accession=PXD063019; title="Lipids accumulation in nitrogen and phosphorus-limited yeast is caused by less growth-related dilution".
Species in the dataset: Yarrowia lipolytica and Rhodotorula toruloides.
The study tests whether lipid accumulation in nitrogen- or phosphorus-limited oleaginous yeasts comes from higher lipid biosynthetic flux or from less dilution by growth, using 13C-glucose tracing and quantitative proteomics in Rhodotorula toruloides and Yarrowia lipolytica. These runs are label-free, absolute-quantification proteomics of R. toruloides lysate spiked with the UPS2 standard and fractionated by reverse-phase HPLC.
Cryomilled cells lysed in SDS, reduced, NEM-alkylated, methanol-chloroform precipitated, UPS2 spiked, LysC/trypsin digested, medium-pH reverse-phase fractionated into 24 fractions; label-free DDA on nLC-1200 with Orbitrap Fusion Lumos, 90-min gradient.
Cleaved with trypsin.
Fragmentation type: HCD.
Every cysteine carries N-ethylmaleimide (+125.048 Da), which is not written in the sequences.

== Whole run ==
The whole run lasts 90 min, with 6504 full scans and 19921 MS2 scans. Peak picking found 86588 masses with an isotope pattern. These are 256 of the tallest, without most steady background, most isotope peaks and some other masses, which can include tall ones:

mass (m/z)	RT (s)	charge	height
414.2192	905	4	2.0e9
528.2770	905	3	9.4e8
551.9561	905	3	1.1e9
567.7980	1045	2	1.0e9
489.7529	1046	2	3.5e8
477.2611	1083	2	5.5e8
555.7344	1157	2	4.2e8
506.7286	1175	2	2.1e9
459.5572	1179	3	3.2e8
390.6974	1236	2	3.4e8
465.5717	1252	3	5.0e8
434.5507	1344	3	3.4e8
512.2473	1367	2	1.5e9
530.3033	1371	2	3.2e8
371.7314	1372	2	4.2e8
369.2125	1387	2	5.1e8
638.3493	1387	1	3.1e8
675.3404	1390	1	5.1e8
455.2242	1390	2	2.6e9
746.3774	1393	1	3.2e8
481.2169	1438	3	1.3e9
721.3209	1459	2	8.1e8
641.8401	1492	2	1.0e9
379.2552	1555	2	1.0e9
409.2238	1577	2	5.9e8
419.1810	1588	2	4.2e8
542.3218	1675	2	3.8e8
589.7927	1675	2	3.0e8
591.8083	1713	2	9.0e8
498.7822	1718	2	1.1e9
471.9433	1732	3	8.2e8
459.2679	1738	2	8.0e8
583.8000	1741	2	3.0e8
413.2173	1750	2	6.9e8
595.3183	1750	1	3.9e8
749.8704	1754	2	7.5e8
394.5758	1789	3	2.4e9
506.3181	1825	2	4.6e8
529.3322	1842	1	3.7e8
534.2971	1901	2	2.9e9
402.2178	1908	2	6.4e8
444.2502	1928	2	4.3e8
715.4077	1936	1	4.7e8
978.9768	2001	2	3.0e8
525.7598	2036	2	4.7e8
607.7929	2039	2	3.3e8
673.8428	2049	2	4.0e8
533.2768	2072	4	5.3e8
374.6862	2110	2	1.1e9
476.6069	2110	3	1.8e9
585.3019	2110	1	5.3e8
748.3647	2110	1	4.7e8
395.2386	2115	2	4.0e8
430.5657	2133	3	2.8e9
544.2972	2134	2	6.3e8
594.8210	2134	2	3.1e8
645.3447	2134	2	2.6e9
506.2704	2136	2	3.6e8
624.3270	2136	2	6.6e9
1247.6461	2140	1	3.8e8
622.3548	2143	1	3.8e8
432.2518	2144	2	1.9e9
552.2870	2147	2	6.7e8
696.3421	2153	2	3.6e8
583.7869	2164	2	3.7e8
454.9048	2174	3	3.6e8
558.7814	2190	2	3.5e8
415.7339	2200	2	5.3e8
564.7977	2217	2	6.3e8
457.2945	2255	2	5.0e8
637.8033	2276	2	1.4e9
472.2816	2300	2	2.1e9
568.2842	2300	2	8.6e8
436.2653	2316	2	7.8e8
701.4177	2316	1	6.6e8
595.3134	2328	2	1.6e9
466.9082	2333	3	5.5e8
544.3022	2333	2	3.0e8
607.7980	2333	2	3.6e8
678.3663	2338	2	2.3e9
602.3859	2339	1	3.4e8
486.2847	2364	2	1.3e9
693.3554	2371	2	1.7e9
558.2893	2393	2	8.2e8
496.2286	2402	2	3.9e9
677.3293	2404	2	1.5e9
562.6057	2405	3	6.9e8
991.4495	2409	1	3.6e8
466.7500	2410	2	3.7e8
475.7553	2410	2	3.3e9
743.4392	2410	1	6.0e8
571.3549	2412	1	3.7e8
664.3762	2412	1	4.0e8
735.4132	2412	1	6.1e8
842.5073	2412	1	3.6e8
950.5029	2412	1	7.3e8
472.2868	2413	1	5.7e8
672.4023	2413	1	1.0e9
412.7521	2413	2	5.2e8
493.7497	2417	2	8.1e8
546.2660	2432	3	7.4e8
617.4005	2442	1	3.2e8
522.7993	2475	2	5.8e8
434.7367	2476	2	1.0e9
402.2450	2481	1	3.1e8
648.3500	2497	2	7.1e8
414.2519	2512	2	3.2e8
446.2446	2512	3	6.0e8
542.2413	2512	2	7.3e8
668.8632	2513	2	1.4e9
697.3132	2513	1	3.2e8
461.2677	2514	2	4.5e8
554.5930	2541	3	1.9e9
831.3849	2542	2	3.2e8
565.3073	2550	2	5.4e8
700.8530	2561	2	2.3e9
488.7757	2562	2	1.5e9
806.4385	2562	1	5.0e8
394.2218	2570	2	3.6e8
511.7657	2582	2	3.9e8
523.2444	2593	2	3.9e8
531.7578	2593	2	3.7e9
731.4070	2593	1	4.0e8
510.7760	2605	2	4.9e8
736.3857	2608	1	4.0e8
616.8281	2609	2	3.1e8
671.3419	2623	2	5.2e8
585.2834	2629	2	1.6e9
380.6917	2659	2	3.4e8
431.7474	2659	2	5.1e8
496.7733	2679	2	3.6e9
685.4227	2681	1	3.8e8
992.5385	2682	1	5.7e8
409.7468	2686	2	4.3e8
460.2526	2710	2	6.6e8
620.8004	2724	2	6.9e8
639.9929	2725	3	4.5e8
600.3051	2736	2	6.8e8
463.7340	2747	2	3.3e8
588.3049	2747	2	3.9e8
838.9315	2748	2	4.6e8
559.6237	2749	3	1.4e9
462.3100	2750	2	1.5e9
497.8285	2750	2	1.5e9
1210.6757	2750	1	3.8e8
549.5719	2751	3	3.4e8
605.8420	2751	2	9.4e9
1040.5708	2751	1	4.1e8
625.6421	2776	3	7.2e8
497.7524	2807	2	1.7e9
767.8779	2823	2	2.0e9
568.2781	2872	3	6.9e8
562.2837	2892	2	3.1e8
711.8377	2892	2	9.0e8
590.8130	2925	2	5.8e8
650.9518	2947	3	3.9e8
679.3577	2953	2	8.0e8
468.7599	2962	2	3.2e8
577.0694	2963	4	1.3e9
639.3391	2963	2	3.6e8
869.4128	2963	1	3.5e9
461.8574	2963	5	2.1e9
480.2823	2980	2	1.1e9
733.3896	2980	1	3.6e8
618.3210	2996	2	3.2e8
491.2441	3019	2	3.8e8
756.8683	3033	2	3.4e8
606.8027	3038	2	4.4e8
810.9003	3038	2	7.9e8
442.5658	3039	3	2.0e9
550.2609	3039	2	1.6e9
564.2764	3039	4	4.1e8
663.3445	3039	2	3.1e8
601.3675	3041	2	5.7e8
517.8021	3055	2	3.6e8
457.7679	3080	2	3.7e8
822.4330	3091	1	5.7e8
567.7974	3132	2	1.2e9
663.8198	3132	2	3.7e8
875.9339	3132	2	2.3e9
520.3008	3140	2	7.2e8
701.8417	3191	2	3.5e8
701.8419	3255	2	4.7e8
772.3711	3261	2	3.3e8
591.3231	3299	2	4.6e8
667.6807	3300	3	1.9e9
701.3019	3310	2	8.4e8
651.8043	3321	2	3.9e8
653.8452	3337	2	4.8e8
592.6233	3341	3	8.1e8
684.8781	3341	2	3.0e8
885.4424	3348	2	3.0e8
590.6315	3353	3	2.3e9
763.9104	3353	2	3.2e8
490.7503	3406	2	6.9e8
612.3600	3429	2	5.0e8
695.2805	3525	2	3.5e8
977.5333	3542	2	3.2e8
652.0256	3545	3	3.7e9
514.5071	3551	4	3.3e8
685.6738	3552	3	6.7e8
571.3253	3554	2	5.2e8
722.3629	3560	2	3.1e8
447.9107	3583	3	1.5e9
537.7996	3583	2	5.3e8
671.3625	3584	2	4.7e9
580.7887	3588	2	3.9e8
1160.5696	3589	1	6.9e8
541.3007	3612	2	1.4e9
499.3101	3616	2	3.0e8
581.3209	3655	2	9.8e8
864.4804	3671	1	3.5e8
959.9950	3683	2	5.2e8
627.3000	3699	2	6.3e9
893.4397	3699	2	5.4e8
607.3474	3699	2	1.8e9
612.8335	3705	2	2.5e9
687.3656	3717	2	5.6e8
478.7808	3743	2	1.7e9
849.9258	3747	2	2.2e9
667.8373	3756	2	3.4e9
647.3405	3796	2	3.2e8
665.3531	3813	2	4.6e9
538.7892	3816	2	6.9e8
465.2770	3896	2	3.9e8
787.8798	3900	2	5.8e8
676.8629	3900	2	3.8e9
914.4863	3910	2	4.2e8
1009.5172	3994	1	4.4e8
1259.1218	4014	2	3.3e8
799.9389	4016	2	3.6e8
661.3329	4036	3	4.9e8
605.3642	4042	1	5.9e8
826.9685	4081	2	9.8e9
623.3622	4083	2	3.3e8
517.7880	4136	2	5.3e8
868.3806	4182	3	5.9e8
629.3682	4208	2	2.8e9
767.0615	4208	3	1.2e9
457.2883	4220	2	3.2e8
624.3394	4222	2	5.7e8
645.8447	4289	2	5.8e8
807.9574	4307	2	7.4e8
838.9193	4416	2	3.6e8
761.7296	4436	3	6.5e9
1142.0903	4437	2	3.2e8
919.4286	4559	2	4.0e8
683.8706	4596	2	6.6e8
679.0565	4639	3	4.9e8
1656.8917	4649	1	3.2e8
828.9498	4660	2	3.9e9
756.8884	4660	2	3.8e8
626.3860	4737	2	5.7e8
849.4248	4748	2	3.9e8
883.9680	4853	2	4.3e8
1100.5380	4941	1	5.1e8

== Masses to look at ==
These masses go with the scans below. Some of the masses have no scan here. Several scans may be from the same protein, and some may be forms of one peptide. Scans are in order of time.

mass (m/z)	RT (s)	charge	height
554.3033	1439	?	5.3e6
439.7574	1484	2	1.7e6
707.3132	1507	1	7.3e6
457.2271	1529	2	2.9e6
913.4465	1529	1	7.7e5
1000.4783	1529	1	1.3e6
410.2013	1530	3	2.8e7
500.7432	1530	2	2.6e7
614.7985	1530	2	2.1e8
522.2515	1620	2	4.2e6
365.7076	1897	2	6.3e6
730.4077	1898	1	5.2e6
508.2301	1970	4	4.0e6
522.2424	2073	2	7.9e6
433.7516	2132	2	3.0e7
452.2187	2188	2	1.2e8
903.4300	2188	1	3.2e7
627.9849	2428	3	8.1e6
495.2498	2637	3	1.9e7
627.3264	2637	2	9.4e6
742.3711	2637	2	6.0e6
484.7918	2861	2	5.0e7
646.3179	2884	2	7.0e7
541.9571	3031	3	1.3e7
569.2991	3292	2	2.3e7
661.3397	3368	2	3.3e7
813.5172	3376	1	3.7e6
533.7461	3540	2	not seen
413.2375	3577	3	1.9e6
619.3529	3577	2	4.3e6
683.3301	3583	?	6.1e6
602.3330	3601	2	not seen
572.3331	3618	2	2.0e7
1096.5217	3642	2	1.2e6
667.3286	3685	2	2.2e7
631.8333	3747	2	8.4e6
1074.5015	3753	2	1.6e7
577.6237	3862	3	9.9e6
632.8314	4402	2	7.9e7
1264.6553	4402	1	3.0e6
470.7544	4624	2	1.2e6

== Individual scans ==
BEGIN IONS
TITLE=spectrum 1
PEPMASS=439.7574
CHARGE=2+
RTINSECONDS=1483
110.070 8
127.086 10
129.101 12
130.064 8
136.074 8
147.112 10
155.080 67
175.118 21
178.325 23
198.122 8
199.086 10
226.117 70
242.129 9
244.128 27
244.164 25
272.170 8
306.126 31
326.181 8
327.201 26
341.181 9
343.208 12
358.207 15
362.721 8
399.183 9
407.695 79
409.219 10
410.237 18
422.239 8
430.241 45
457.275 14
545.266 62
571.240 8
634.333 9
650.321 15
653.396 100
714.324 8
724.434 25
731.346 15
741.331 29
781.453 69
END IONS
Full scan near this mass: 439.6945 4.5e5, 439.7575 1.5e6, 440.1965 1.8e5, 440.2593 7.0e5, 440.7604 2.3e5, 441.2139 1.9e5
What each peak is: a2 127.086; y1-H2O 129.101; y1 147.112; b2 155.080; a3 198.122; b3 226.117; y2 244.164; y6²⁺ 327.201; y3-NH3 341.181; y3 358.207; y7²⁺ 362.721; internal-PVVN 410.237; b5 422.239; y4 457.275; y6 653.396; y7 724.434; y8 781.453
Putative peptide: PGAPVVNPK (confidence 0.99)

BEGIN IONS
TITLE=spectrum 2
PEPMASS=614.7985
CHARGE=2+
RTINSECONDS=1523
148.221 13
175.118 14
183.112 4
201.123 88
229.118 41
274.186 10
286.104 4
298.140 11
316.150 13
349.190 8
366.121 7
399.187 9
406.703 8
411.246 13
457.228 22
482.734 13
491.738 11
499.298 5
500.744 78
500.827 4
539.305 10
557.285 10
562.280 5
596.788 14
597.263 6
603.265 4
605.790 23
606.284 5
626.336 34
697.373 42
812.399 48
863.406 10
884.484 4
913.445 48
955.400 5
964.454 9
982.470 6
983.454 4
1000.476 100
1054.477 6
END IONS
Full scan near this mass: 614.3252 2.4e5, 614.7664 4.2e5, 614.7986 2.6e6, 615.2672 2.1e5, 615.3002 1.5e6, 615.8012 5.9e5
What each peak is: y1 175.118; a2 201.123; b2 229.118; y2 274.186; b3-H2O 298.140; b3 316.150; y6²⁺ 349.190; b4-H2O 399.187; y7²⁺ 406.703; y3 411.246; y8²⁺ 457.228; y9-H2O²⁺ 491.738; y9²⁺ 500.744; y4 539.305; y10²⁺ 557.285; b6 603.265; p-H2O²⁺ 605.790; p-NH3²⁺ 606.284; y5 626.336; y6 697.373; y7 812.399; y8 913.445; y9-H2O 982.470; y9-NH3 983.454; y9 1000.476; b10 1054.477
Putative peptide: DLSTDASQHVR (confidence 0.99)

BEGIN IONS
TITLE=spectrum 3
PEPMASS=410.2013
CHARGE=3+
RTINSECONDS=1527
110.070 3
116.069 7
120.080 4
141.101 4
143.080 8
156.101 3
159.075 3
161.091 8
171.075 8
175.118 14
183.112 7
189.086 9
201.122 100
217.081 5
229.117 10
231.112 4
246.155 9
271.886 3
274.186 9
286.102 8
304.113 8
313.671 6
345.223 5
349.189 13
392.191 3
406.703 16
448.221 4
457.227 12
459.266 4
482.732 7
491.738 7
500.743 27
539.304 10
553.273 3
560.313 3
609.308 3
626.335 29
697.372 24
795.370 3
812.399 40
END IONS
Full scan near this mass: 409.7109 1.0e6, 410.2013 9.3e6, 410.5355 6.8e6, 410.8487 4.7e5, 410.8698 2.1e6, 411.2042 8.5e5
The same neutral mass as scan 2, at another charge and at about the same time. The peaks in common include that scan's y4, y5, y6, y6²⁺, y7, y7²⁺, y8²⁺ and y9²⁺.
What each peak is: imm. H 110.070; internal-AS 159.075; internal-ST-CO 161.091; internal-ST-H2O 171.075; y1 175.118; internal-ST 189.086; a2 201.122; internal-TD 217.081; b2 229.117; y2 274.186; internal-STD-H2O 286.102; internal-STD 304.113; y5²⁺ 313.671; y6²⁺ 349.189; y7²⁺ 406.703; y8-H2O²⁺ 448.221; y8²⁺ 457.227; y9-H2O²⁺ 491.738; y9²⁺ 500.743; y4 539.304; y5-NH3 609.308; y5 626.335; y6 697.372; y7-NH3 795.370; y7 812.399
Putative peptide: DLSTDASQHVR (confidence 0.99)

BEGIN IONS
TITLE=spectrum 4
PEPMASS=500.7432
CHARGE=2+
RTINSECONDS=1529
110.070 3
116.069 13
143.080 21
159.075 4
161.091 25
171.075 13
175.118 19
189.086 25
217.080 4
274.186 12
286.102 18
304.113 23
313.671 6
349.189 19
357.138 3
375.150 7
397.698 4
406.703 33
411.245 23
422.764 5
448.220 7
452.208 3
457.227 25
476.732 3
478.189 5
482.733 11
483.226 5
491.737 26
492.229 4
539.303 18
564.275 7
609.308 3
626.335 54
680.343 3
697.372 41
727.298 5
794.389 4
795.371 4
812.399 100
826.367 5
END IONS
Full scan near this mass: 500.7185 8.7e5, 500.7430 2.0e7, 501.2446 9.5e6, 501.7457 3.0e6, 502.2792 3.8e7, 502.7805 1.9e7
Compared with scan 3, the neutral mass is about 228.11 Da lighter. The two peak together, so the shorter may have broken off the longer in the ion source. Recurring here: scan 3's y4, y5, y5²⁺, y6, y6²⁺, y7, y7²⁺ and y8²⁺.
What each peak is: imm. H 110.070; internal-AS 159.075; a2 161.091; b2-H2O 171.075; y1 175.118; b2 189.086; internal-TD 217.080; y2 274.186; b3-H2O 286.102; b3 304.113; y5²⁺ 313.671; y6²⁺ 349.189; b4-H2O 357.138; b4 375.150; y7-H2O²⁺ 397.698; y7²⁺ 406.703; y3 411.245; y8-H2O²⁺ 448.220; y8²⁺ 457.227; p-H2O²⁺ 491.737; p-NH3²⁺ 492.229; y4 539.303; y5-NH3 609.308; y5 626.335; y6-NH3 680.343; y6 697.372; b7 727.298; y7-H2O 794.389; y7-NH3 795.371; y7 812.399; b8 826.367
Putative peptide: STDASQHVR (confidence 0.99)

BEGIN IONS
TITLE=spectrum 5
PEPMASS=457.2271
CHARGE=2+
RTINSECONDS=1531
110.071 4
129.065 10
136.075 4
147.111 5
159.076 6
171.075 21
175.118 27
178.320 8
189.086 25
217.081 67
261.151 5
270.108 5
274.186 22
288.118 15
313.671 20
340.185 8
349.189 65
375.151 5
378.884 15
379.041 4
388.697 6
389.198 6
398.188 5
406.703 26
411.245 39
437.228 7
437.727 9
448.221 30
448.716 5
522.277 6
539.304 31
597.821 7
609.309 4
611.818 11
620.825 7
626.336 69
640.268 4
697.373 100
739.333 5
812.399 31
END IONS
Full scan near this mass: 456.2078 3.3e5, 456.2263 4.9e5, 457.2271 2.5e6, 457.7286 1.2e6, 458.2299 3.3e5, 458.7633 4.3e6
Relative to scan 4, the neutral mass is about 87.03 Da lighter. The two peak together, so the shorter may have broken off the longer in the ion source. Shared peaks include scan 4's y3, y4, y5, y5²⁺, y6, y6²⁺, y7 and y7²⁺. Shifted by that mass: that scan's b3 to 217.081 (b2 here), b4 to 288.118 (b3 here), b7 to 640.268 (b6 here), b8 to 739.333 (b7 here).
What each peak is: imm. H 110.071; internal-AS 159.076; y1 175.118; a2 189.086; b2 217.081; b3-H2O 270.108; y2 274.186; b3 288.118; y5²⁺ 313.671; y6-H2O²⁺ 340.185; y6²⁺ 349.189; b4 375.151; y7-NH3²⁺ 398.188; y7²⁺ 406.703; y3 411.245; p-H2O²⁺ 448.221; p-NH3²⁺ 448.716; y4-NH3 522.277; y4 539.304; y5-NH3 609.309; y5 626.336; b6 640.268; y6 697.373; b7 739.333; y7 812.399
Putative peptide: TDASQHVR (confidence 0.99)

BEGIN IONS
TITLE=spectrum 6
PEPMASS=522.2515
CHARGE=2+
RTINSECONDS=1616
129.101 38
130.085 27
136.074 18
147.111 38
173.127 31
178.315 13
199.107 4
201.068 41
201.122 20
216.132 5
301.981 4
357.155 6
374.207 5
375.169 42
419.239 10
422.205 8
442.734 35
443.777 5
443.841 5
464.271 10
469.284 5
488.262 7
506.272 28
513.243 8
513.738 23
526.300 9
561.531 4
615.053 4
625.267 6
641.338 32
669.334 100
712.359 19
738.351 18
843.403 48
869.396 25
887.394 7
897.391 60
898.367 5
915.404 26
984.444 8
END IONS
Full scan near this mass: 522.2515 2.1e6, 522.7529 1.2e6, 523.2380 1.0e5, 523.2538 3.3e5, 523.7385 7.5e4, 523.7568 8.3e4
What each peak is: y1-H2O 129.101; y1-NH3 130.085; imm. Y 136.074; y1 147.111; y2-H2O 357.155; y2 375.169; b3 419.239; b4-H2O 488.262; b4 506.272; p-H2O²⁺ 513.243; p-NH3²⁺ 513.738; y4 625.267; a5 641.338; b5 669.334; a6 869.396; y6 887.394; b6 897.391
Putative peptide: RYVSYCK (confidence 0.85)

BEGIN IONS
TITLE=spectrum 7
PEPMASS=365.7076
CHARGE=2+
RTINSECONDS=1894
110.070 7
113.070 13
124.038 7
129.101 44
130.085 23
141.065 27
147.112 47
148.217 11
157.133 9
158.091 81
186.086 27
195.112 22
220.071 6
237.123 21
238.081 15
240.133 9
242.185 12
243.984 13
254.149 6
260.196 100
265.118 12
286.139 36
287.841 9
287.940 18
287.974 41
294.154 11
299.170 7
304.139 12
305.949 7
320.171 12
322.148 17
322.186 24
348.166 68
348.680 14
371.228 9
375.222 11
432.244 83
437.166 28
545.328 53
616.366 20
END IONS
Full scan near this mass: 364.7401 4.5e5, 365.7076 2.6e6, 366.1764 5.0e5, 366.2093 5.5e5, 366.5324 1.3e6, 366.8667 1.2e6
What each peak is: y1-H2O 129.101; y1-NH3 130.085; y1 147.112; a2 158.091; b2 186.086; y2-H2O 242.185; y2 260.196; internal-LGD 286.139; b3 299.170; y3 375.222; y4 432.244; y5 545.328; y6 616.366
Putative peptide: NALGDLK (confidence 0.95)

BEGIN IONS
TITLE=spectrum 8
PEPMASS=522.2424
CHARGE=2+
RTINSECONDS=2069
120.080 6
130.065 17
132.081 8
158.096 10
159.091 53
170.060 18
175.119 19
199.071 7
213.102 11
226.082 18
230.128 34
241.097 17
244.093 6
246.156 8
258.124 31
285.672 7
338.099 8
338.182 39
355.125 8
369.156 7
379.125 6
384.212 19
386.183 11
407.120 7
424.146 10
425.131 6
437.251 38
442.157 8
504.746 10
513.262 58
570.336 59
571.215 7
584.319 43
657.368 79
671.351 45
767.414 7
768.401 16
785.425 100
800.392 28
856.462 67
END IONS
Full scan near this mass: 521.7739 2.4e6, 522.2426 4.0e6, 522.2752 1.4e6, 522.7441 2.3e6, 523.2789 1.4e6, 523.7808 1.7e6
What each peak is: imm. F 120.080; y1 175.119; b2-H2O 226.082; b2 244.093; y2 338.182; b3-H2O 355.125; y3 437.251; b4-H2O 442.157; y4 584.319; y5 671.351; y6 800.392
Putative peptide: ENESFVYR (confidence 0.99)
Apparently also in the isolation window: WAQSPNLAR (2+, m/z 521.77): y2 246.156; b2 258.124; b3 386.183; y5 570.336; y6 657.368; y7 785.425; y8 856.462

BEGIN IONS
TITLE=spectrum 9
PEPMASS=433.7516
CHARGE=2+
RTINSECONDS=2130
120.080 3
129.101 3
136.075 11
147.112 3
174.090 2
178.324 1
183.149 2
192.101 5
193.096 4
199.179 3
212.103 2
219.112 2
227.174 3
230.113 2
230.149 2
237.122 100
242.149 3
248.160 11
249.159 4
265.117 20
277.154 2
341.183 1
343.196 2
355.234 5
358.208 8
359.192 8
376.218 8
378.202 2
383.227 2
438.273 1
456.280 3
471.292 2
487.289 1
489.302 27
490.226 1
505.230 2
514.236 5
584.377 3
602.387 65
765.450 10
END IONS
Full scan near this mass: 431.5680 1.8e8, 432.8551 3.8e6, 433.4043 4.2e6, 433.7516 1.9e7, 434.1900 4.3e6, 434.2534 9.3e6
What each peak is: y1-H2O 129.101; imm. Y 136.075; y1 147.112; internal-IL-CO 199.179; internal-QT-H2O 212.103; internal-IL 227.174; internal-QT 230.113; y2-H2O 230.149; a2 237.122; internal-LQ 242.149; y2 248.160; internal-YI-CO 249.159; b2 265.117; internal-YI 277.154; internal-LQT 343.196; internal-ILQ 355.234; y3-H2O 358.208; y3-NH3 359.192; y3 376.218; b3 378.202; y6²⁺ 383.227; internal-ILQT 456.280; y4-H2O 471.292; y4 489.302; y5-H2O 584.377; y5 602.387; y6 765.450
Putative peptide: TYILQTK (confidence 0.99)

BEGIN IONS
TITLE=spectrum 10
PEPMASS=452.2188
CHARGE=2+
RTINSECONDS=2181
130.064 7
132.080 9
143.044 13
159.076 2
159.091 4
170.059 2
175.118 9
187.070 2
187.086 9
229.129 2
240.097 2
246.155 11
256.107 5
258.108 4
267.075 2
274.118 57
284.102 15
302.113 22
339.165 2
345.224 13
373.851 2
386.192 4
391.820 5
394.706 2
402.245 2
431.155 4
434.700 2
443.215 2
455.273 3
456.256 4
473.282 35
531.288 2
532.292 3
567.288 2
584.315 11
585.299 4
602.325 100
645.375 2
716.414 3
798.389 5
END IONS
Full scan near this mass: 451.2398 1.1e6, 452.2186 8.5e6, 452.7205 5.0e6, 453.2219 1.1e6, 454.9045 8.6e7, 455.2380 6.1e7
What each peak is: imm. W 159.091; y1 175.118; y2-NH3 229.129; internal-EQ-H2O 240.097; y2 246.155; internal-EQ 258.108; a2 274.118; b2-H2O 284.102; b2 302.113; y3 345.224; y6-NH3²⁺ 386.192; y6²⁺ 394.706; b3 431.155; p-H2O²⁺ 443.215; y4-H2O 455.273; y4-NH3 456.256; y4 473.282; y5-H2O 584.315; y5-NH3 585.299; y5 602.325
Putative peptide: DWEQVAR (confidence 0.99)

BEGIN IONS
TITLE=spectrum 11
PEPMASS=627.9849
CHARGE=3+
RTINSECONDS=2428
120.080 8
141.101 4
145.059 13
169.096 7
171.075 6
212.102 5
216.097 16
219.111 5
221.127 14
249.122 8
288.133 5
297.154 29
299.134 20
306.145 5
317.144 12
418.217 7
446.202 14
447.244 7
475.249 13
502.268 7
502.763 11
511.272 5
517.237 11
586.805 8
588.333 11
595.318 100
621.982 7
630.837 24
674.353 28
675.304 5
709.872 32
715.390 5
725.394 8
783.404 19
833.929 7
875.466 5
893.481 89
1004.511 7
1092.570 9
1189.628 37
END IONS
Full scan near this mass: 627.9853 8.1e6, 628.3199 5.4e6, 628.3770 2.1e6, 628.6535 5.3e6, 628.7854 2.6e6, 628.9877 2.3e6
What each peak is: imm. F 120.080; internal-AP-CO 141.101; b2 145.059; internal-AP 169.096; b3 216.097; internal-FA 219.111; internal-TF-CO 221.127; internal-TF 249.122; internal-FAS-H2O 288.133; internal-PAQ 297.154; b4-H2O 299.134; internal-FAS 306.145; b4 317.144; b5-H2O 446.202; y9²⁺ 447.244; y5 475.249; y10-H2O²⁺ 502.268; y10-NH3²⁺ 502.763; y10²⁺ 511.272; b6-H2O 517.237; y12-NH3²⁺ 586.805; y6 588.333; y12²⁺ 595.318; p-H2O³⁺ 621.982; y13²⁺ 630.837; y14²⁺ 674.353; b8-H2O 675.304; y15²⁺ 709.872; y7 725.394; y16²⁺ 783.404; y17²⁺ 833.929; y9-H2O 875.466; y9 893.481; y10-NH3 1004.511; y11 1092.570; y12 1189.628
Putative peptide: SGATFASAPAQPAHLGPSSK (confidence 0.99)

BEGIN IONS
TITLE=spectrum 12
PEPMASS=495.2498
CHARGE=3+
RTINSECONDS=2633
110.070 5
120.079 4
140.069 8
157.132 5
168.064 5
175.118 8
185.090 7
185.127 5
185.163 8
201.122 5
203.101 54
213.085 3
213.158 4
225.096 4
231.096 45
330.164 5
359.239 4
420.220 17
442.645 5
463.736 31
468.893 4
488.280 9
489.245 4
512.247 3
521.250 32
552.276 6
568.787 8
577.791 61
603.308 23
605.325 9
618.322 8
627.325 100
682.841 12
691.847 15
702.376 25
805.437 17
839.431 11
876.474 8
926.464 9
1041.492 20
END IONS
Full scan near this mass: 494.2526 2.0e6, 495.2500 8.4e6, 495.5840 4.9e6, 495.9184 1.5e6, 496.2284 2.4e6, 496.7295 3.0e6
What each peak is: imm. H 110.070; internal-AI-CO 157.132; y1 175.118; internal-AI 185.127; internal-VL-CO 185.163; a2 203.101; b2-H2O 213.085; internal-VL 213.158; internal-SH 225.096; b2 231.096; b3 330.164; y3 359.239; y7²⁺ 420.220; y8²⁺ 463.736; y4 488.280; p-H2O³⁺ 489.245; y9-H2O²⁺ 512.247; y9²⁺ 521.250; y10-H2O²⁺ 568.787; y10²⁺ 577.791; y5 603.308; y11-H2O²⁺ 618.322; y11²⁺ 627.325; y12-H2O²⁺ 682.841; y12²⁺ 691.847; y6 702.376; y7 839.431; y8 926.464; y9 1041.492
Putative peptide: TEVLDSHVDEAIR (confidence 0.99)

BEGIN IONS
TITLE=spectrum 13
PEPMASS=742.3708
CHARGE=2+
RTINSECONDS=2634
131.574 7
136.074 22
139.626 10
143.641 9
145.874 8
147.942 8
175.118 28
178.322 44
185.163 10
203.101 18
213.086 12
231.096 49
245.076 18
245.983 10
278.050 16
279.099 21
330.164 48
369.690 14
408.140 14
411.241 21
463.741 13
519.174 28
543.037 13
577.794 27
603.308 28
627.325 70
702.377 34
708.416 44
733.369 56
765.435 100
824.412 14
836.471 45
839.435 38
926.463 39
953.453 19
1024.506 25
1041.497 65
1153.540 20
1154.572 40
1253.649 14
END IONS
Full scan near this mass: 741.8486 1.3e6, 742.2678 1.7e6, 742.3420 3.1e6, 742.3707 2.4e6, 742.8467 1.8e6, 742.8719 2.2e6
Same neutral mass as scan 12, at another charge and at about the same time. Shared peaks include scan 12's y5, y6, y7, y8, y8²⁺, y9, y10²⁺ and y11²⁺.
What each peak is: y1 175.118; a2 203.101; b2-H2O 213.086; b2 231.096; internal-DE 245.076; b3 330.164; y8²⁺ 463.741; y10²⁺ 577.794; y5 603.308; y11²⁺ 627.325; y6 702.377; p-H2O²⁺ 733.369; y7 839.435; y8 926.463; y9 1041.497; y10 1154.572; y11 1253.649
Putative peptide: TEVLDSHVDEAIR (confidence 0.99)

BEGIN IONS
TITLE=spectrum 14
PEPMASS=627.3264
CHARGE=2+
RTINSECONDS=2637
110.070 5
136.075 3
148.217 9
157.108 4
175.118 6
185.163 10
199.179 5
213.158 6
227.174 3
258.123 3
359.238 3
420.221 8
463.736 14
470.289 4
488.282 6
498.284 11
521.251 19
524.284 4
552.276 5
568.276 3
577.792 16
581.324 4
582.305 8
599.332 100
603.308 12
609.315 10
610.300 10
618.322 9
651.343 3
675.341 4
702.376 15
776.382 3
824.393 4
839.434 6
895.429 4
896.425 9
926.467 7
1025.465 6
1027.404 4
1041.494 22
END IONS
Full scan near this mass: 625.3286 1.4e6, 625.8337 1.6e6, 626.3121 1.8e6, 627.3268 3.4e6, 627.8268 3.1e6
Against scan 13, the neutral mass is about 230.09 Da lighter. The two peak together, so the shorter may have broken off the longer in the ion source. The peaks in common include scan 13's y1, y5, y6, y7, y8, y8²⁺, y9 and y10²⁺.
What each peak is: imm. H 110.070; y1-H2O 157.108; y1 175.118; a2 185.163; b2 213.158; y3 359.238; y7²⁺ 420.221; y8²⁺ 463.736; y4 488.282; y9²⁺ 521.251; a5 524.284; b5 552.276; y10²⁺ 577.792; y5 603.308; p-H2O²⁺ 618.322; b6 651.343; y6 702.376; y7 839.434; y8 926.467; y9 1041.494
Putative peptide: VLDSHVDEAIR (confidence 0.99)

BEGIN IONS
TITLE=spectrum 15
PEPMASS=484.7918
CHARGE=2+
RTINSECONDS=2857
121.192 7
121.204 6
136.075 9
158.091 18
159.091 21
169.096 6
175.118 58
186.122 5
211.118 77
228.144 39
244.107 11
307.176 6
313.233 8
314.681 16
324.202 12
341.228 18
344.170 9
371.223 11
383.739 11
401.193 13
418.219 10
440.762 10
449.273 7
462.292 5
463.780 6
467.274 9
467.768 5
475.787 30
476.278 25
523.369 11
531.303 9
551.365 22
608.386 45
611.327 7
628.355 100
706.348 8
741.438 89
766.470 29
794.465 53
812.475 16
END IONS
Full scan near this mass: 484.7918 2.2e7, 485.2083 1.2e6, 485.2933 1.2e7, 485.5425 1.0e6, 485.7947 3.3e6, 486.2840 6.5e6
What each peak is: y1-NH3 158.091; imm. W 159.091; y1 175.118; b2-NH3 211.118; b2 228.144; internal-GW 244.107; a3 313.233; y5²⁺ 314.681; b3-NH3 324.202; b3 341.228; y2-NH3 344.170; y6²⁺ 371.223; y3-NH3 401.193; y3 418.219; y7-NH3²⁺ 440.762; y7²⁺ 449.273; p-H2O²⁺ 475.787; p-NH3²⁺ 476.278; a5 523.369; y4 531.303; b5 551.365; b6 608.386; y5-NH3 611.327; y5 628.355; y6 741.438; a7 766.470; b7 794.465
Putative peptide: ARLPLGWR (confidence 0.99)

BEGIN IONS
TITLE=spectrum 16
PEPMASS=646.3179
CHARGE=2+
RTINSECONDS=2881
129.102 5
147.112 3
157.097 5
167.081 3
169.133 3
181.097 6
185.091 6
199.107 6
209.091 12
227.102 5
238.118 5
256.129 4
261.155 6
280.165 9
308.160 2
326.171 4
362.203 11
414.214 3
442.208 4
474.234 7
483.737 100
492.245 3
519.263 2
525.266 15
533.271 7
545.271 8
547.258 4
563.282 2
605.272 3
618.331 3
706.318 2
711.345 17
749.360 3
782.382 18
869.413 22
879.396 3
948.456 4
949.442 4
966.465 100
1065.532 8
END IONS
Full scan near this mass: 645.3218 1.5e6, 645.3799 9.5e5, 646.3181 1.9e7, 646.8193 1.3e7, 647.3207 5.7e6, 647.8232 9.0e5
What each peak is: y1-H2O 129.102; y1 147.112; internal-PS-CO 157.097; internal-PS-H2O 167.081; internal-PS 185.091; a2 199.107; b2-H2O 209.091; b2 227.102; internal-PSA-H2O 238.118; internal-PSA 256.129; y2 261.155; b3-H2O 308.160; b3 326.171; y3 362.203; internal-PSAW 442.208; y8²⁺ 483.737; b5-H2O 492.245; y4 525.266; y9²⁺ 533.271; b6-H2O 563.282; internal-PSAWY 605.272; internal-PSAWYT 706.318; y5 711.345; b7-H2O 749.360; y6 782.382; y7 869.413; y8-H2O 948.456; y8-NH3 949.442; y8 966.465; y9 1065.532
Putative peptide: EPVPSAWYTNK (confidence 0.99)

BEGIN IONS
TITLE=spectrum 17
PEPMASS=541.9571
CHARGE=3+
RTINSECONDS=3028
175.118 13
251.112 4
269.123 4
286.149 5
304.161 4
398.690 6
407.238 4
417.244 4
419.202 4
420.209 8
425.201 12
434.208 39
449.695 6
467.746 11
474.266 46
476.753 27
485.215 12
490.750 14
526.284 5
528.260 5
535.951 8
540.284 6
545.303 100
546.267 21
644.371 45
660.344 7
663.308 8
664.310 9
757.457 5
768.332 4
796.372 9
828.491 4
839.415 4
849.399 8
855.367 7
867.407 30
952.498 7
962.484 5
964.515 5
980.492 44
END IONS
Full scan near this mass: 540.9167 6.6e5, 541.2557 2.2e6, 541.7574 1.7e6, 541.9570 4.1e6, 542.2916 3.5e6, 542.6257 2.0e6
What each peak is: y1 175.118; internal-PH(ox) 251.112; b2-NH3 269.123; b2 286.149; y2 304.161; b6²⁺ 398.690; y3 417.244; b7-H2O²⁺ 425.201; b7²⁺ 434.208; y4 474.266; internal-YPH(ox)A 485.215; b8²⁺ 490.750; b4-H2O 528.260; p-H2O³⁺ 535.951; b9²⁺ 540.284; y5 545.303; b4 546.267; y6 644.371; y7 757.457; b6 796.372; y8 828.491; a7 839.415; b7-H2O 849.399; b7 867.407; a8 952.498; b8-H2O 962.484; y9-NH3 964.515; b8 980.492
Putative peptide: ERPYPH(ox)AIVAGIER (confidence 0.65); ERPYP(ox)HAIVAGIER (confidence 0.10)

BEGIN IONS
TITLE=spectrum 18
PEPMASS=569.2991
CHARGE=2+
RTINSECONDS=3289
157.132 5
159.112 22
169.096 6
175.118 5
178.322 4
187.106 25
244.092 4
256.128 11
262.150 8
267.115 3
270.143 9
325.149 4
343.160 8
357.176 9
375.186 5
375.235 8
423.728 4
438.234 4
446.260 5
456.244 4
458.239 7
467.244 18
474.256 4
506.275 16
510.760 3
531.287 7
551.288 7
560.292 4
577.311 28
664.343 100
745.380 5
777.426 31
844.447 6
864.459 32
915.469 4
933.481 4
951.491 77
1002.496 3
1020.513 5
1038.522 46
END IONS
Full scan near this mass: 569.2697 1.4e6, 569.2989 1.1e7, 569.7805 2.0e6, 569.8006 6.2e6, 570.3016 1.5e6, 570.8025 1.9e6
What each peak is: a2 159.112; b2-H2O 169.096; y1 175.118; b2 187.106; b3-H2O 256.128; y2 262.150; b4-H2O 343.160; internal-SSSL 375.186; y3 375.235; y8-H2O²⁺ 423.728; a5 446.260; b5-H2O 456.244; y9-H2O²⁺ 467.244; b5 474.256; y4 506.275; y10-H2O²⁺ 510.760; p-H2O²⁺ 560.292; y5 577.311; y6 664.343; y7 777.426; y8 864.459; y9-H2O 933.481; y9 951.491; y10-H2O 1020.513; y10 1038.522
Putative peptide: VSSSLSAMLSR (confidence 0.99)

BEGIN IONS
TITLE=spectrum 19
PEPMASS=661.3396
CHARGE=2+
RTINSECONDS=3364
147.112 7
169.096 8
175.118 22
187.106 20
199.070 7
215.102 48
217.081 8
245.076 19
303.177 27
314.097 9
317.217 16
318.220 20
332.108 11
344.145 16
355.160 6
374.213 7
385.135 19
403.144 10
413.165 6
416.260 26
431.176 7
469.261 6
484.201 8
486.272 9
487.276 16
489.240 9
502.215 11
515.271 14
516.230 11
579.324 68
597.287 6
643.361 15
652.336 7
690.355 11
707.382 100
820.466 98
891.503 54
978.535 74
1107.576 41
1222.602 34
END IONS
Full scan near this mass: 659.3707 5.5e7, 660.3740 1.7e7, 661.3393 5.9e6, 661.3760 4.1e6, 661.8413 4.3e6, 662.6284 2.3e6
What each peak is: y1 175.118; a2 187.106; internal-ES-H2O 199.070; b2 215.102; internal-ES 217.081; internal-DE 245.076; y2 303.177; internal-DES-H2O 314.097; internal-DES 332.108; b3 344.145; internal-DESA 403.144; b4-H2O 413.165; y3 416.260; b4 431.176; b5-H2O 484.201; b5 502.215; y4 579.324; b6-H2O 597.287; p-H2O²⁺ 652.336; y5-NH3 690.355; y5 707.382; y6 820.466; y7 891.503; y8 978.535; y9 1107.576; y10 1222.602
Putative peptide: VDESALQYLQR (confidence 0.99)

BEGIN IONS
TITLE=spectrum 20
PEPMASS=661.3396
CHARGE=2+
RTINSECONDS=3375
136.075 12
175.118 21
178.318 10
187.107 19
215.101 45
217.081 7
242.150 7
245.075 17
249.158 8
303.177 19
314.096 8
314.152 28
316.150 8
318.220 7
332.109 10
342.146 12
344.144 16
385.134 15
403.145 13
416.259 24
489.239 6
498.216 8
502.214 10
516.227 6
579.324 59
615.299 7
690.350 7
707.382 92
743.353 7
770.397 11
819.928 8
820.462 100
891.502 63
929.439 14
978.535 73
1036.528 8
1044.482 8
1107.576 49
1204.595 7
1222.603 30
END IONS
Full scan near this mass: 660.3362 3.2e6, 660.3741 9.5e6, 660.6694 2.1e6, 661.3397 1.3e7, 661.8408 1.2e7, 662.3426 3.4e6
The same precursor as scan 19 and at about the same time. The peaks in common include that scan's y3, y4, y5, y6, y7, y8, y9 and y10.
What each peak is: imm. Y 136.075; y1 175.118; a2 187.107; b2 215.101; internal-ES 217.081; internal-LQ 242.150; internal-DE 245.075; y2 303.177; internal-DES-H2O 314.096; a3 316.150; internal-DES 332.109; b3 344.144; internal-DESA 403.145; y3 416.259; b5 502.214; y4 579.324; b6 615.299; y5-NH3 690.350; y5 707.382; b7 743.353; y6 820.462; y7 891.502; y8 978.535; y9 1107.576; y10-H2O 1204.595; y10 1222.603
Putative peptide: VDESALQYLQR (confidence 0.99)

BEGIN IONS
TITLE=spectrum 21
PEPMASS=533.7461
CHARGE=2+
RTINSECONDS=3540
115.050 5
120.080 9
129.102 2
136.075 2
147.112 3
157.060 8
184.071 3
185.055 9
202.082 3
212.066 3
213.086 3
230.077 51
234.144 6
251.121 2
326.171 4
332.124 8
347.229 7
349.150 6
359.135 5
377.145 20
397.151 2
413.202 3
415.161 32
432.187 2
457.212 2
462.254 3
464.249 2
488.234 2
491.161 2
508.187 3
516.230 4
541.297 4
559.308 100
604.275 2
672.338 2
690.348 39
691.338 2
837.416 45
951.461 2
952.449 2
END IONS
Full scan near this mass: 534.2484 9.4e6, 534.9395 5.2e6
What each peak is: imm. F 120.080; y1-H2O 129.102; y1 147.112; a2 202.082; b2-H2O 212.066; internal-PD 213.086; b2 230.077; y2 234.144; internal-PDL 326.171; y3 347.229; a3 349.150; b3-H2O 359.135; b3 377.145; internal-PDLS 413.202; internal-MPDL 457.212; y4 462.254; b4-NH3 491.161; b4 508.187; y5-H2O 541.297; y5 559.308; y6-H2O 672.338; y6 690.348; y7 837.416; y8 952.449
Putative peptide: NN(deam)FMPDLSK (confidence 0.75); N(deam)NFMPDLSK (confidence 0.20)

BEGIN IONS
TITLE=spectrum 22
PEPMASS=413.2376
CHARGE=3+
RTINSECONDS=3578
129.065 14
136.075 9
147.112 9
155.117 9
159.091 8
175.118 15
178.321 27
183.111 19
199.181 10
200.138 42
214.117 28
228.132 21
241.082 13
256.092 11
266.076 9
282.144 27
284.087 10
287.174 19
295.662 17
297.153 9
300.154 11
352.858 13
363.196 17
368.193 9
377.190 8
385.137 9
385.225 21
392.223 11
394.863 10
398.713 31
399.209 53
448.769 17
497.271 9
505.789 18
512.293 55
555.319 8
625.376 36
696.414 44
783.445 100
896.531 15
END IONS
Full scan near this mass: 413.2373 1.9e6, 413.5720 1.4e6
What each peak is: b2 129.065; y1 175.118; a3 200.138; internal-VN 214.117; b3 228.132; y7²⁺ 392.223; y3 399.209; y8²⁺ 448.769; y9-NH3²⁺ 497.271; y9²⁺ 505.789; y4 512.293; y10²⁺ 555.319; y5 625.376; y6 696.414; y7 783.445; y8 896.531
Putative peptide: GAVNLSALISHR (confidence 0.99)

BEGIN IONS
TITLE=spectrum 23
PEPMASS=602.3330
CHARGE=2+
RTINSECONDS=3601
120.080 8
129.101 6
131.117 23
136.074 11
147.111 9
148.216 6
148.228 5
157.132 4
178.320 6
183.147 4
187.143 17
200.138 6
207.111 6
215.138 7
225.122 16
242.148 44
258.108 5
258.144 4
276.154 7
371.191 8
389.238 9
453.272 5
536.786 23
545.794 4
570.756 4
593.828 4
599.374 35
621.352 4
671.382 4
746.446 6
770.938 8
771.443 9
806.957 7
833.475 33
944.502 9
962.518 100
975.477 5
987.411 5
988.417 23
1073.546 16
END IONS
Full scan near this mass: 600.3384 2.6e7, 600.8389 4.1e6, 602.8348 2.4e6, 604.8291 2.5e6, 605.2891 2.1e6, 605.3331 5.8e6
What each peak is: imm. F 120.080; y1-H2O 129.101; y1 147.111; b2-NH3 225.122; b2 242.148; internal-QE 258.108; y2-H2O 258.144; y2 276.154; b3 371.191; y3 389.238; internal-PIIE 453.272; y9-H2O²⁺ 536.786; y9²⁺ 545.794; p-NH3²⁺ 593.828; y5 599.374; y6 746.446; y7 833.475; y8-H2O 944.502; y8 962.518; y9-NH3 1073.546
Putative peptide: LQESFPIIEK (confidence 0.99)

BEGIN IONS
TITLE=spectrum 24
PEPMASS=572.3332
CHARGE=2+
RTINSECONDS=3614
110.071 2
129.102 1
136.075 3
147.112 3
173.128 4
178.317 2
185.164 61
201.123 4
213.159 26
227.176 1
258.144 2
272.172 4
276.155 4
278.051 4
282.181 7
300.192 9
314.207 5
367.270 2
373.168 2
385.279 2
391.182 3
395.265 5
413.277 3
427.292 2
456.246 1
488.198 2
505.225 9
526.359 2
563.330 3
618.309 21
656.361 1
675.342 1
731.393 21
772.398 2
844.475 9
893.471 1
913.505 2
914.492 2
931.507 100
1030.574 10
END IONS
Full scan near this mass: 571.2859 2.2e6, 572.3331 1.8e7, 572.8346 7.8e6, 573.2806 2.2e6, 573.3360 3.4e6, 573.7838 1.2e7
What each peak is: y1-H2O 129.102; y1 147.112; internal-SL-CO 173.128; a2 185.164; internal-SL 201.123; b2 213.159; internal-LI 227.176; y2-H2O 258.144; y2 276.155; b3-H2O 282.181; b3 300.192; internal-SLI 314.207; y3-H2O 373.168; a4 385.279; y3 391.182; b4-H2O 395.265; b4 413.277; internal-SLIL 427.292; internal-ILND 456.246; y4-NH3 488.198; y4 505.225; b5 526.359; p-H2O²⁺ 563.330; y5 618.309; y6 731.393; y7 844.475; y8-H2O 913.505; y8 931.507; y9 1030.574
Putative peptide: IVSLILNDEK (confidence 0.99)

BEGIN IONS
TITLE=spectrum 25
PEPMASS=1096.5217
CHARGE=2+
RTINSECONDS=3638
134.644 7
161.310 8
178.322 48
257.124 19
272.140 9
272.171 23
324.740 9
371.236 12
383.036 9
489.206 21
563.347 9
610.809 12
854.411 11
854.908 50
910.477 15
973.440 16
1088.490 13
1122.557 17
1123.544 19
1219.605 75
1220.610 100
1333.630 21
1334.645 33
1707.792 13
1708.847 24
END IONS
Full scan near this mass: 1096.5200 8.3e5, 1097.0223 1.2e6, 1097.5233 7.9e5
What each peak is: b3 257.124; y2 272.171; y3 371.236; internal-PNYN 489.206; y15²⁺ 854.411; y8 910.477; b9 973.440; y10 1122.557; y11 1219.605; y11 isotope 1220.610; y12 1333.630; y12 isotope 1334.645; y15 1707.792
Putative peptide: GQALDPNYNPPDGGVYYVPR (confidence 0.90)

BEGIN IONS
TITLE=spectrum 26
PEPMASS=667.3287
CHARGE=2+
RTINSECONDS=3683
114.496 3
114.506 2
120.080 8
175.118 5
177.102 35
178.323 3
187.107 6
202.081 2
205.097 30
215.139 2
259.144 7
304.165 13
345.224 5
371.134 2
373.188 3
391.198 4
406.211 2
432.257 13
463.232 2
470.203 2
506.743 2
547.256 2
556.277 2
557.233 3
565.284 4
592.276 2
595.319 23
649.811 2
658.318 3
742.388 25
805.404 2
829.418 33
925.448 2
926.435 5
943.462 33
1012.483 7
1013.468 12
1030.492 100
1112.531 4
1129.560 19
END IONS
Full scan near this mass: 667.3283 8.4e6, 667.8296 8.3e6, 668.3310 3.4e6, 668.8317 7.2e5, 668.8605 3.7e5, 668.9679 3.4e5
What each peak is: imm. F 120.080; y1 175.118; a2 177.102; internal-VS 187.107; internal-SN 202.081; b2 205.097; b3 304.165; y3 345.224; b4-H2O 373.188; b4 391.198; y7-H2O²⁺ 406.211; y4 432.257; y8-H2O²⁺ 463.232; y9-H2O²⁺ 506.743; y10-H2O²⁺ 556.277; y10²⁺ 565.284; b6 592.276; y5 595.319; p-H2O²⁺ 658.318; y6 742.388; y7 829.418; y8-H2O 925.448; y8-NH3 926.435; y8 943.462; y9-H2O 1012.483; y9-NH3 1013.468; y9 1030.492; y10-NH3 1112.531; y10 1129.560
Putative peptide: GFVSNSFYSGLR (confidence 0.99)

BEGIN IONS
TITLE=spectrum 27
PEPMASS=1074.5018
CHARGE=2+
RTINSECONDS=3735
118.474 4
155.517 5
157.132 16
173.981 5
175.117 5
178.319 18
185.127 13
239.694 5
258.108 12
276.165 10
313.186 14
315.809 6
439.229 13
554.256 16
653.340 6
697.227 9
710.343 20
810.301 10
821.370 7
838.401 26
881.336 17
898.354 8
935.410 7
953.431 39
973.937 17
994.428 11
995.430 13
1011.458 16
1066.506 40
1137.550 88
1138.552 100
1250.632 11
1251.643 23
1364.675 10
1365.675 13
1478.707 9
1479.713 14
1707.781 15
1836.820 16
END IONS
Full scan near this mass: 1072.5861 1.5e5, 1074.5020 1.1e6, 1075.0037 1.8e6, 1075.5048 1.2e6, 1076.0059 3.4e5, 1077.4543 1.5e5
What each peak is: a2 157.132; y1 175.117; b2 185.127; internal-QE 258.108; y2 276.165; b3 313.186; y3 439.229; y4 554.256; y6 710.343; y7-NH3 821.370; y7 838.401; b7-NH3 881.336; b7 898.354; y8-H2O 935.410; y8 953.431; y16-NH3²⁺ 973.937; b8-NH3 994.428; b8-NH3 isotope 995.430; b8 1011.458; y9 1066.506; y10 1137.550; y10 isotope 1138.552; y11 1250.632; y12 1364.675; y12 isotope 1365.675; y13 1478.707; y13 isotope 1479.713
Putative peptide: AIQECNNIALDQGVDYTR (confidence 0.99)

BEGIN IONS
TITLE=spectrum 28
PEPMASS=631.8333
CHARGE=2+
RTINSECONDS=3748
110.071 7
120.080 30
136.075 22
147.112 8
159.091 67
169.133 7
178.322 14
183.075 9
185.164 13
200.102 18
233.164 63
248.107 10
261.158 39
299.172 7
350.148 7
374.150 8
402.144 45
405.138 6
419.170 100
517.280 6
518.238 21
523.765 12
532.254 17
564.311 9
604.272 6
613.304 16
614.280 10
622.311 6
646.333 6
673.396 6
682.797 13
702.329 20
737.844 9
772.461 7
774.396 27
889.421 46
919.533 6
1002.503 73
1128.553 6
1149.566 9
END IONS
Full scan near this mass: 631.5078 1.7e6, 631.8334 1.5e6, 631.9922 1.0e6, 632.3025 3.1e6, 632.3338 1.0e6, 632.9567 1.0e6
What each peak is: imm. F 120.080; y1 147.112; a2 233.164; b2 261.158; y5 646.333; y7 774.396; y8 889.421; y9 1002.503; y10 1149.566
Putative peptide: LFLDGAQELEK (confidence 0.99)

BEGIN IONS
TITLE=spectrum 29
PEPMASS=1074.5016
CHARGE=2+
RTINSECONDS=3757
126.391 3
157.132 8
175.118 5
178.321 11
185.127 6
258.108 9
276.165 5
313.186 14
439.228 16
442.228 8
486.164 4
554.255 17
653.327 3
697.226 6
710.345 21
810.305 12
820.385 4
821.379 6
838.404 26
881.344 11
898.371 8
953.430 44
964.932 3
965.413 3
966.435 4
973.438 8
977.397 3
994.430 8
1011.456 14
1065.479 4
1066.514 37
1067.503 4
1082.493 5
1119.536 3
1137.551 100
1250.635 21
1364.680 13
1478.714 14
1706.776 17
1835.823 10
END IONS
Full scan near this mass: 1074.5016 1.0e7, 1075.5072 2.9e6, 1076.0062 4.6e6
Same precursor as scan 27 and at about the same time. Shared peaks include that scan's y6, y7, y8, y9, y10, y11, y12 and y13.
What each peak is: a2 157.132; y1 175.118; b2 185.127; internal-QE 258.108; y2 276.165; b3 313.186; y3 439.228; b4 442.228; internal-QEC 486.164; y4 554.255; y5 653.327; y6 710.345; y7-H2O 820.385; y7-NH3 821.379; y7 838.404; b7-NH3 881.344; b7 898.371; y8 953.430; y16-H2O²⁺ 973.438; b8-NH3 994.430; b8 1011.456; y9 1066.514; b9 1082.493; y10-H2O 1119.536; y10 1137.551; y11 1250.635; y12 1364.680; y13 1478.714; y14 1706.776; y15 1835.823
Putative peptide: AIQECNNIALDQGVDYTR (confidence 0.99)

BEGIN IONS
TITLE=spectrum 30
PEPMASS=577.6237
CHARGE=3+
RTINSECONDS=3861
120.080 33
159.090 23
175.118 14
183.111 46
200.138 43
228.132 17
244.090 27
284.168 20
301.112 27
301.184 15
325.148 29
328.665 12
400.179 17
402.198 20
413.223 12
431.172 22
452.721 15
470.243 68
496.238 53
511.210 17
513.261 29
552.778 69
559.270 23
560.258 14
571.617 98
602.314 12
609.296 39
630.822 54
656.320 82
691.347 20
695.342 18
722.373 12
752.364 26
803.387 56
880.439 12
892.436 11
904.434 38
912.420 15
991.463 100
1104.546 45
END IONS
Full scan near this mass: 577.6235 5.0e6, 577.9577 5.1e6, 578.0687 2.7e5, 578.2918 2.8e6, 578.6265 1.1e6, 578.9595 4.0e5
What each peak is: imm. F 120.080; imm. W 159.090; y1 175.118; a2 200.138; b2 228.132; internal-NE 244.090; internal-NEG 301.112; b3-NH3 325.148; y5²⁺ 328.665; internal-VNEG 400.179; y6²⁺ 402.198; y3 413.223; y7²⁺ 452.721; y4 470.243; y8²⁺ 496.238; b5-NH3 511.210; y9²⁺ 552.778; p-H2O³⁺ 571.617; y10²⁺ 602.314; b6-H2O 609.296; y11²⁺ 630.822; y5 656.320; y12²⁺ 695.342; b7-H2O 722.373; y13²⁺ 752.364; y6 803.387; y7 904.434; y8 991.463; y9 1104.546
Putative peptide: QVNEGVISTFWGHTR (confidence 0.99)

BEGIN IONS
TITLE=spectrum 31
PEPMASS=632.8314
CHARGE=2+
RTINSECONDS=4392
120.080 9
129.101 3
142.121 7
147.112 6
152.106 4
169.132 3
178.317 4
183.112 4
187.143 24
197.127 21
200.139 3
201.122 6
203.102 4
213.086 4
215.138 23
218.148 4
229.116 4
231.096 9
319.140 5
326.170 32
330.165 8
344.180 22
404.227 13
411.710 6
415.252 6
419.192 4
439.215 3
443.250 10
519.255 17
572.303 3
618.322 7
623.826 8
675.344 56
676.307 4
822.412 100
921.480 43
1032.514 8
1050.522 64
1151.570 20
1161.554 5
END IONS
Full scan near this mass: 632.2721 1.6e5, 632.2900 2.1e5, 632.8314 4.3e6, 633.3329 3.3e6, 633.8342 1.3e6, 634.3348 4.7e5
What each peak is: imm. F 120.080; y1-H2O 129.101; y1 147.112; a2 187.143; b2-H2O 197.127; y2-H2O 200.139; y2-NH3 201.122; internal-TE-CO 203.102; internal-TE-H2O 213.086; b2 215.138; y2 218.148; internal-EV 229.116; internal-TE 231.096; b3-H2O 326.170; internal-TEV 330.165; b3 344.180; y3 404.227; y7²⁺ 411.710; a4 415.252; internal-FGVD 419.192; b4 443.250; y4 519.255; b5-H2O 572.303; y5 618.322; p-H2O²⁺ 623.826; y6 675.344; y7 822.412; y8 921.480; y9-H2O 1032.514; y9 1050.522; y10 1151.570
Putative peptide: LTEVFGVDWAK (confidence 0.99)

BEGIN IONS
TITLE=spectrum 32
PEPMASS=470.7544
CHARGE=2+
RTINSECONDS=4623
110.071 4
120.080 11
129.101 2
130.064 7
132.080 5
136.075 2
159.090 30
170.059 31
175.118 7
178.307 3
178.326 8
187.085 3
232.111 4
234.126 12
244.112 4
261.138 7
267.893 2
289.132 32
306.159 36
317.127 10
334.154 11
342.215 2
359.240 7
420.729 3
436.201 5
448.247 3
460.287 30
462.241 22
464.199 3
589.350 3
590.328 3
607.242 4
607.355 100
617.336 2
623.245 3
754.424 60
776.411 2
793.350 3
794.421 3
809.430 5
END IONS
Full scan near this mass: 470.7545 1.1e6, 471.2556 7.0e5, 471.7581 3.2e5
What each peak is: imm. F 120.080; imm. W 159.090; y1 175.118; a2 306.159; b2 334.154; y3-NH3 342.215; y3 359.240; y4 460.287; p-NH3²⁺ 462.241; y5-H2O 589.350; y5-NH3 590.328; y5 607.355; y6 754.424
Putative peptide: WFFTALR (confidence 0.99)

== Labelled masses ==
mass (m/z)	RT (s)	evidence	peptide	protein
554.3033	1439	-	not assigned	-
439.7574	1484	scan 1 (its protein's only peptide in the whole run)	PGAPVVNPK	Acyl-CoA N-acyltransferase (A0A0K3CH26) (rests on one peptide)
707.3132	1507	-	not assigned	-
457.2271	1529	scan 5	TDASQHVR	BY PROTMAP: gi|647394773|emb|CDR36007.1| RHTO0S01e12134g1_1 [Rhodosporidium toruloides] (A0A0K3C9M3)
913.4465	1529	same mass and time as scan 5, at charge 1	TDASQHVR	BY PROTMAP: gi|647394773|emb|CDR36007.1| RHTO0S01e12134g1_1 [Rhodosporidium toruloides] (A0A0K3C9M3)
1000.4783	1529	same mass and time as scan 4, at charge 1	STDASQHVR	BY PROTMAP: gi|647394773|emb|CDR36007.1| RHTO0S01e12134g1_1 [Rhodosporidium toruloides] (A0A0K3C9M3)
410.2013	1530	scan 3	DLSTDASQHVR	BY PROTMAP: gi|647394773|emb|CDR36007.1| RHTO0S01e12134g1_1 [Rhodosporidium toruloides] (A0A0K3C9M3)
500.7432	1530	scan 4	STDASQHVR	BY PROTMAP: gi|647394773|emb|CDR36007.1| RHTO0S01e12134g1_1 [Rhodosporidium toruloides] (A0A0K3C9M3)
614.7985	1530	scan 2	DLSTDASQHVR	BY PROTMAP: gi|647394773|emb|CDR36007.1| RHTO0S01e12134g1_1 [Rhodosporidium toruloides] (A0A0K3C9M3)
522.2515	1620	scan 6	RYVSYCK	DNA replication licensing factor MCM5 (A0A2T0A1G8)
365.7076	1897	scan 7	NALGDLK	Conserved oligomeric Golgi complex subunit 1 (A0A0K3CHF3)
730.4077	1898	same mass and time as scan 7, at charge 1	NALGDLK	Conserved oligomeric Golgi complex subunit 1 (A0A0K3CHF3)
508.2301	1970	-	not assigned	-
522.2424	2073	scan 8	ENESFVYR	DNA replication licensing factor MCM5 (A0A2T0A1G8)
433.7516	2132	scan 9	TYILQTK	Tryptophan synthase (A0A0K3C7V9)
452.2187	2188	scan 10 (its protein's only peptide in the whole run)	DWEQVAR	RHTO0S13e02256g1_1 (A0A061BA56) (rests on one peptide)
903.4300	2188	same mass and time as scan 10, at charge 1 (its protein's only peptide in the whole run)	DWEQVAR	RHTO0S13e02256g1_1 (A0A061BA56) (rests on one peptide)
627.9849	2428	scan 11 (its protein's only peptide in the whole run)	SGATFASAPAQPAHLGPSSK	Transcription elongation factor Eaf N-terminal domain-containing protein (A0A0K3CL18) (rests on one peptide)
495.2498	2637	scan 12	TEVLDSHVDEAIR	DNA replication licensing factor MCM5 (A0A2T0A1G8)
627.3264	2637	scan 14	VLDSHVDEAIR	DNA replication licensing factor MCM5 (A0A2T0A1G8)
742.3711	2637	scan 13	TEVLDSHVDEAIR	DNA replication licensing factor MCM5 (A0A2T0A1G8)
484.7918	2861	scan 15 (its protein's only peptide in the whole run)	ARLPLGWR	NADH dehydrogenase [ubiquinone] 1 beta subcomplex subunit 7 (A0A0K3CDA9) (rests on one peptide)
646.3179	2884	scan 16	EPVPSAWYTNK	Proteophosphoglycan ppg4 (A0A2T0A478)
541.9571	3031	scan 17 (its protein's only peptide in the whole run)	ERPYPH(ox)AIVAGIER (uncertain)	60S ribosomal protein L27 (A0A511KC98), if the peptide is right (rests on one peptide)
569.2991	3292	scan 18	VSSSLSAMLSR	Tryptophan synthase (A0A0K3C7V9)
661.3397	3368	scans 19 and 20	VDESALQYLQR	Conserved oligomeric Golgi complex subunit 1 (A0A0K3CHF3)
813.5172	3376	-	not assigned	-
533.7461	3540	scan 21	NN(deam)FMPDLSK (site uncertain)	DNA-directed RNA polymerase subunit (A0A0K3CE40)
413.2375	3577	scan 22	GAVNLSALISHR	Xylitol dehydrogenase (A0A0K3CGW1)
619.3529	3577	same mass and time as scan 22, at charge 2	GAVNLSALISHR	Xylitol dehydrogenase (A0A0K3CGW1)
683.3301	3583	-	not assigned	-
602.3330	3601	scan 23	LQESFPIIEK	Conserved oligomeric Golgi complex subunit 1 (A0A0K3CHF3)
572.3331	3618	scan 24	IVSLILNDEK	Aspartate aminotransferase (A0A0K3C7K8)
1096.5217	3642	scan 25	GQALDPNYNPPDGGVYYVPR	DNA-directed RNA polymerase subunit (A0A0K3CE40)
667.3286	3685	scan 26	GFVSNSFYSGLR	DNA-directed RNA polymerase subunit (A0A0K3CE40)
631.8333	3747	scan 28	LFLDGAQELEK	Proteophosphoglycan ppg4 (A0A2T0A478)
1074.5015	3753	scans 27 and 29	AIQECNNIALDQGVDYTR	Tryptophan synthase (A0A0K3C7V9)
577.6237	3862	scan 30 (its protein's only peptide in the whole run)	QVNEGVISTFWGHTR	Glycosyltransferase family 25 protein (A0A2T0ACK0) (rests on one peptide)
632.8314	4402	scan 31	LTEVFGVDWAK	BY PROTMAP: gi|647394773|emb|CDR36007.1| RHTO0S01e12134g1_1 [Rhodosporidium toruloides] (A0A0K3C9M3)
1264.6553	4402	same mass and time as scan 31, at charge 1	LTEVFGVDWAK	BY PROTMAP: gi|647394773|emb|CDR36007.1| RHTO0S01e12134g1_1 [Rhodosporidium toruloides] (A0A0K3C9M3)
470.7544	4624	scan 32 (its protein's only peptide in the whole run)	WFFTALR	60S ribosomal protein L27 (A0A511KC98) (rests on one peptide)

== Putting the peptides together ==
- Scans 2, 3, 4, 5 and 31: 4 peptides of BY PROTMAP: gi|647394773|emb|CDR36007.1| RHTO0S01e12134g1_1 [Rhodosporidium toruloides] (FGENESH: predicted gene_2.362, A0A0K3C9M3). These scans cover residues 328-338 and 465-475 of its 607 residues.
- Scans 6, 8, 12, 13 and 14: 4 peptides of DNA replication licensing factor MCM5 (AAT19DRAFT_9972, A0A2T0A1G8). These scans cover residues 52-59, 568-574 and 637-649 of its 742 residues.
- Scans 7, 19, 20 and 23: 3 peptides of Conserved oligomeric Golgi complex subunit 1 (FGENESH: predicted gene_7.288, A0A0K3CHF3). These scans cover residues 303-312, 327-333 and 936-946 of its 1020 residues.
- Scans 9, 18, 27 and 29: 3 peptides of Tryptophan synthase (FGENESH: predicted gene_1.799, A0A0K3C7V9). These scans cover residues 64-81, 190-200 and 577-583 of its 704 residues.
- Scans 16 and 28: 2 peptides of Proteophosphoglycan ppg4 (AAT19DRAFT_16727, A0A2T0A478). These scans cover residues 167-177 and 393-403 of its 509 residues.
- Scans 21, 25 and 26: 3 peptides of DNA-directed RNA polymerase subunit (FGENESH: predicted gene_5.196, A0A0K3CE40). These scans cover residues 104-123, 211-219 and 1189-1200 of its 1804 residues.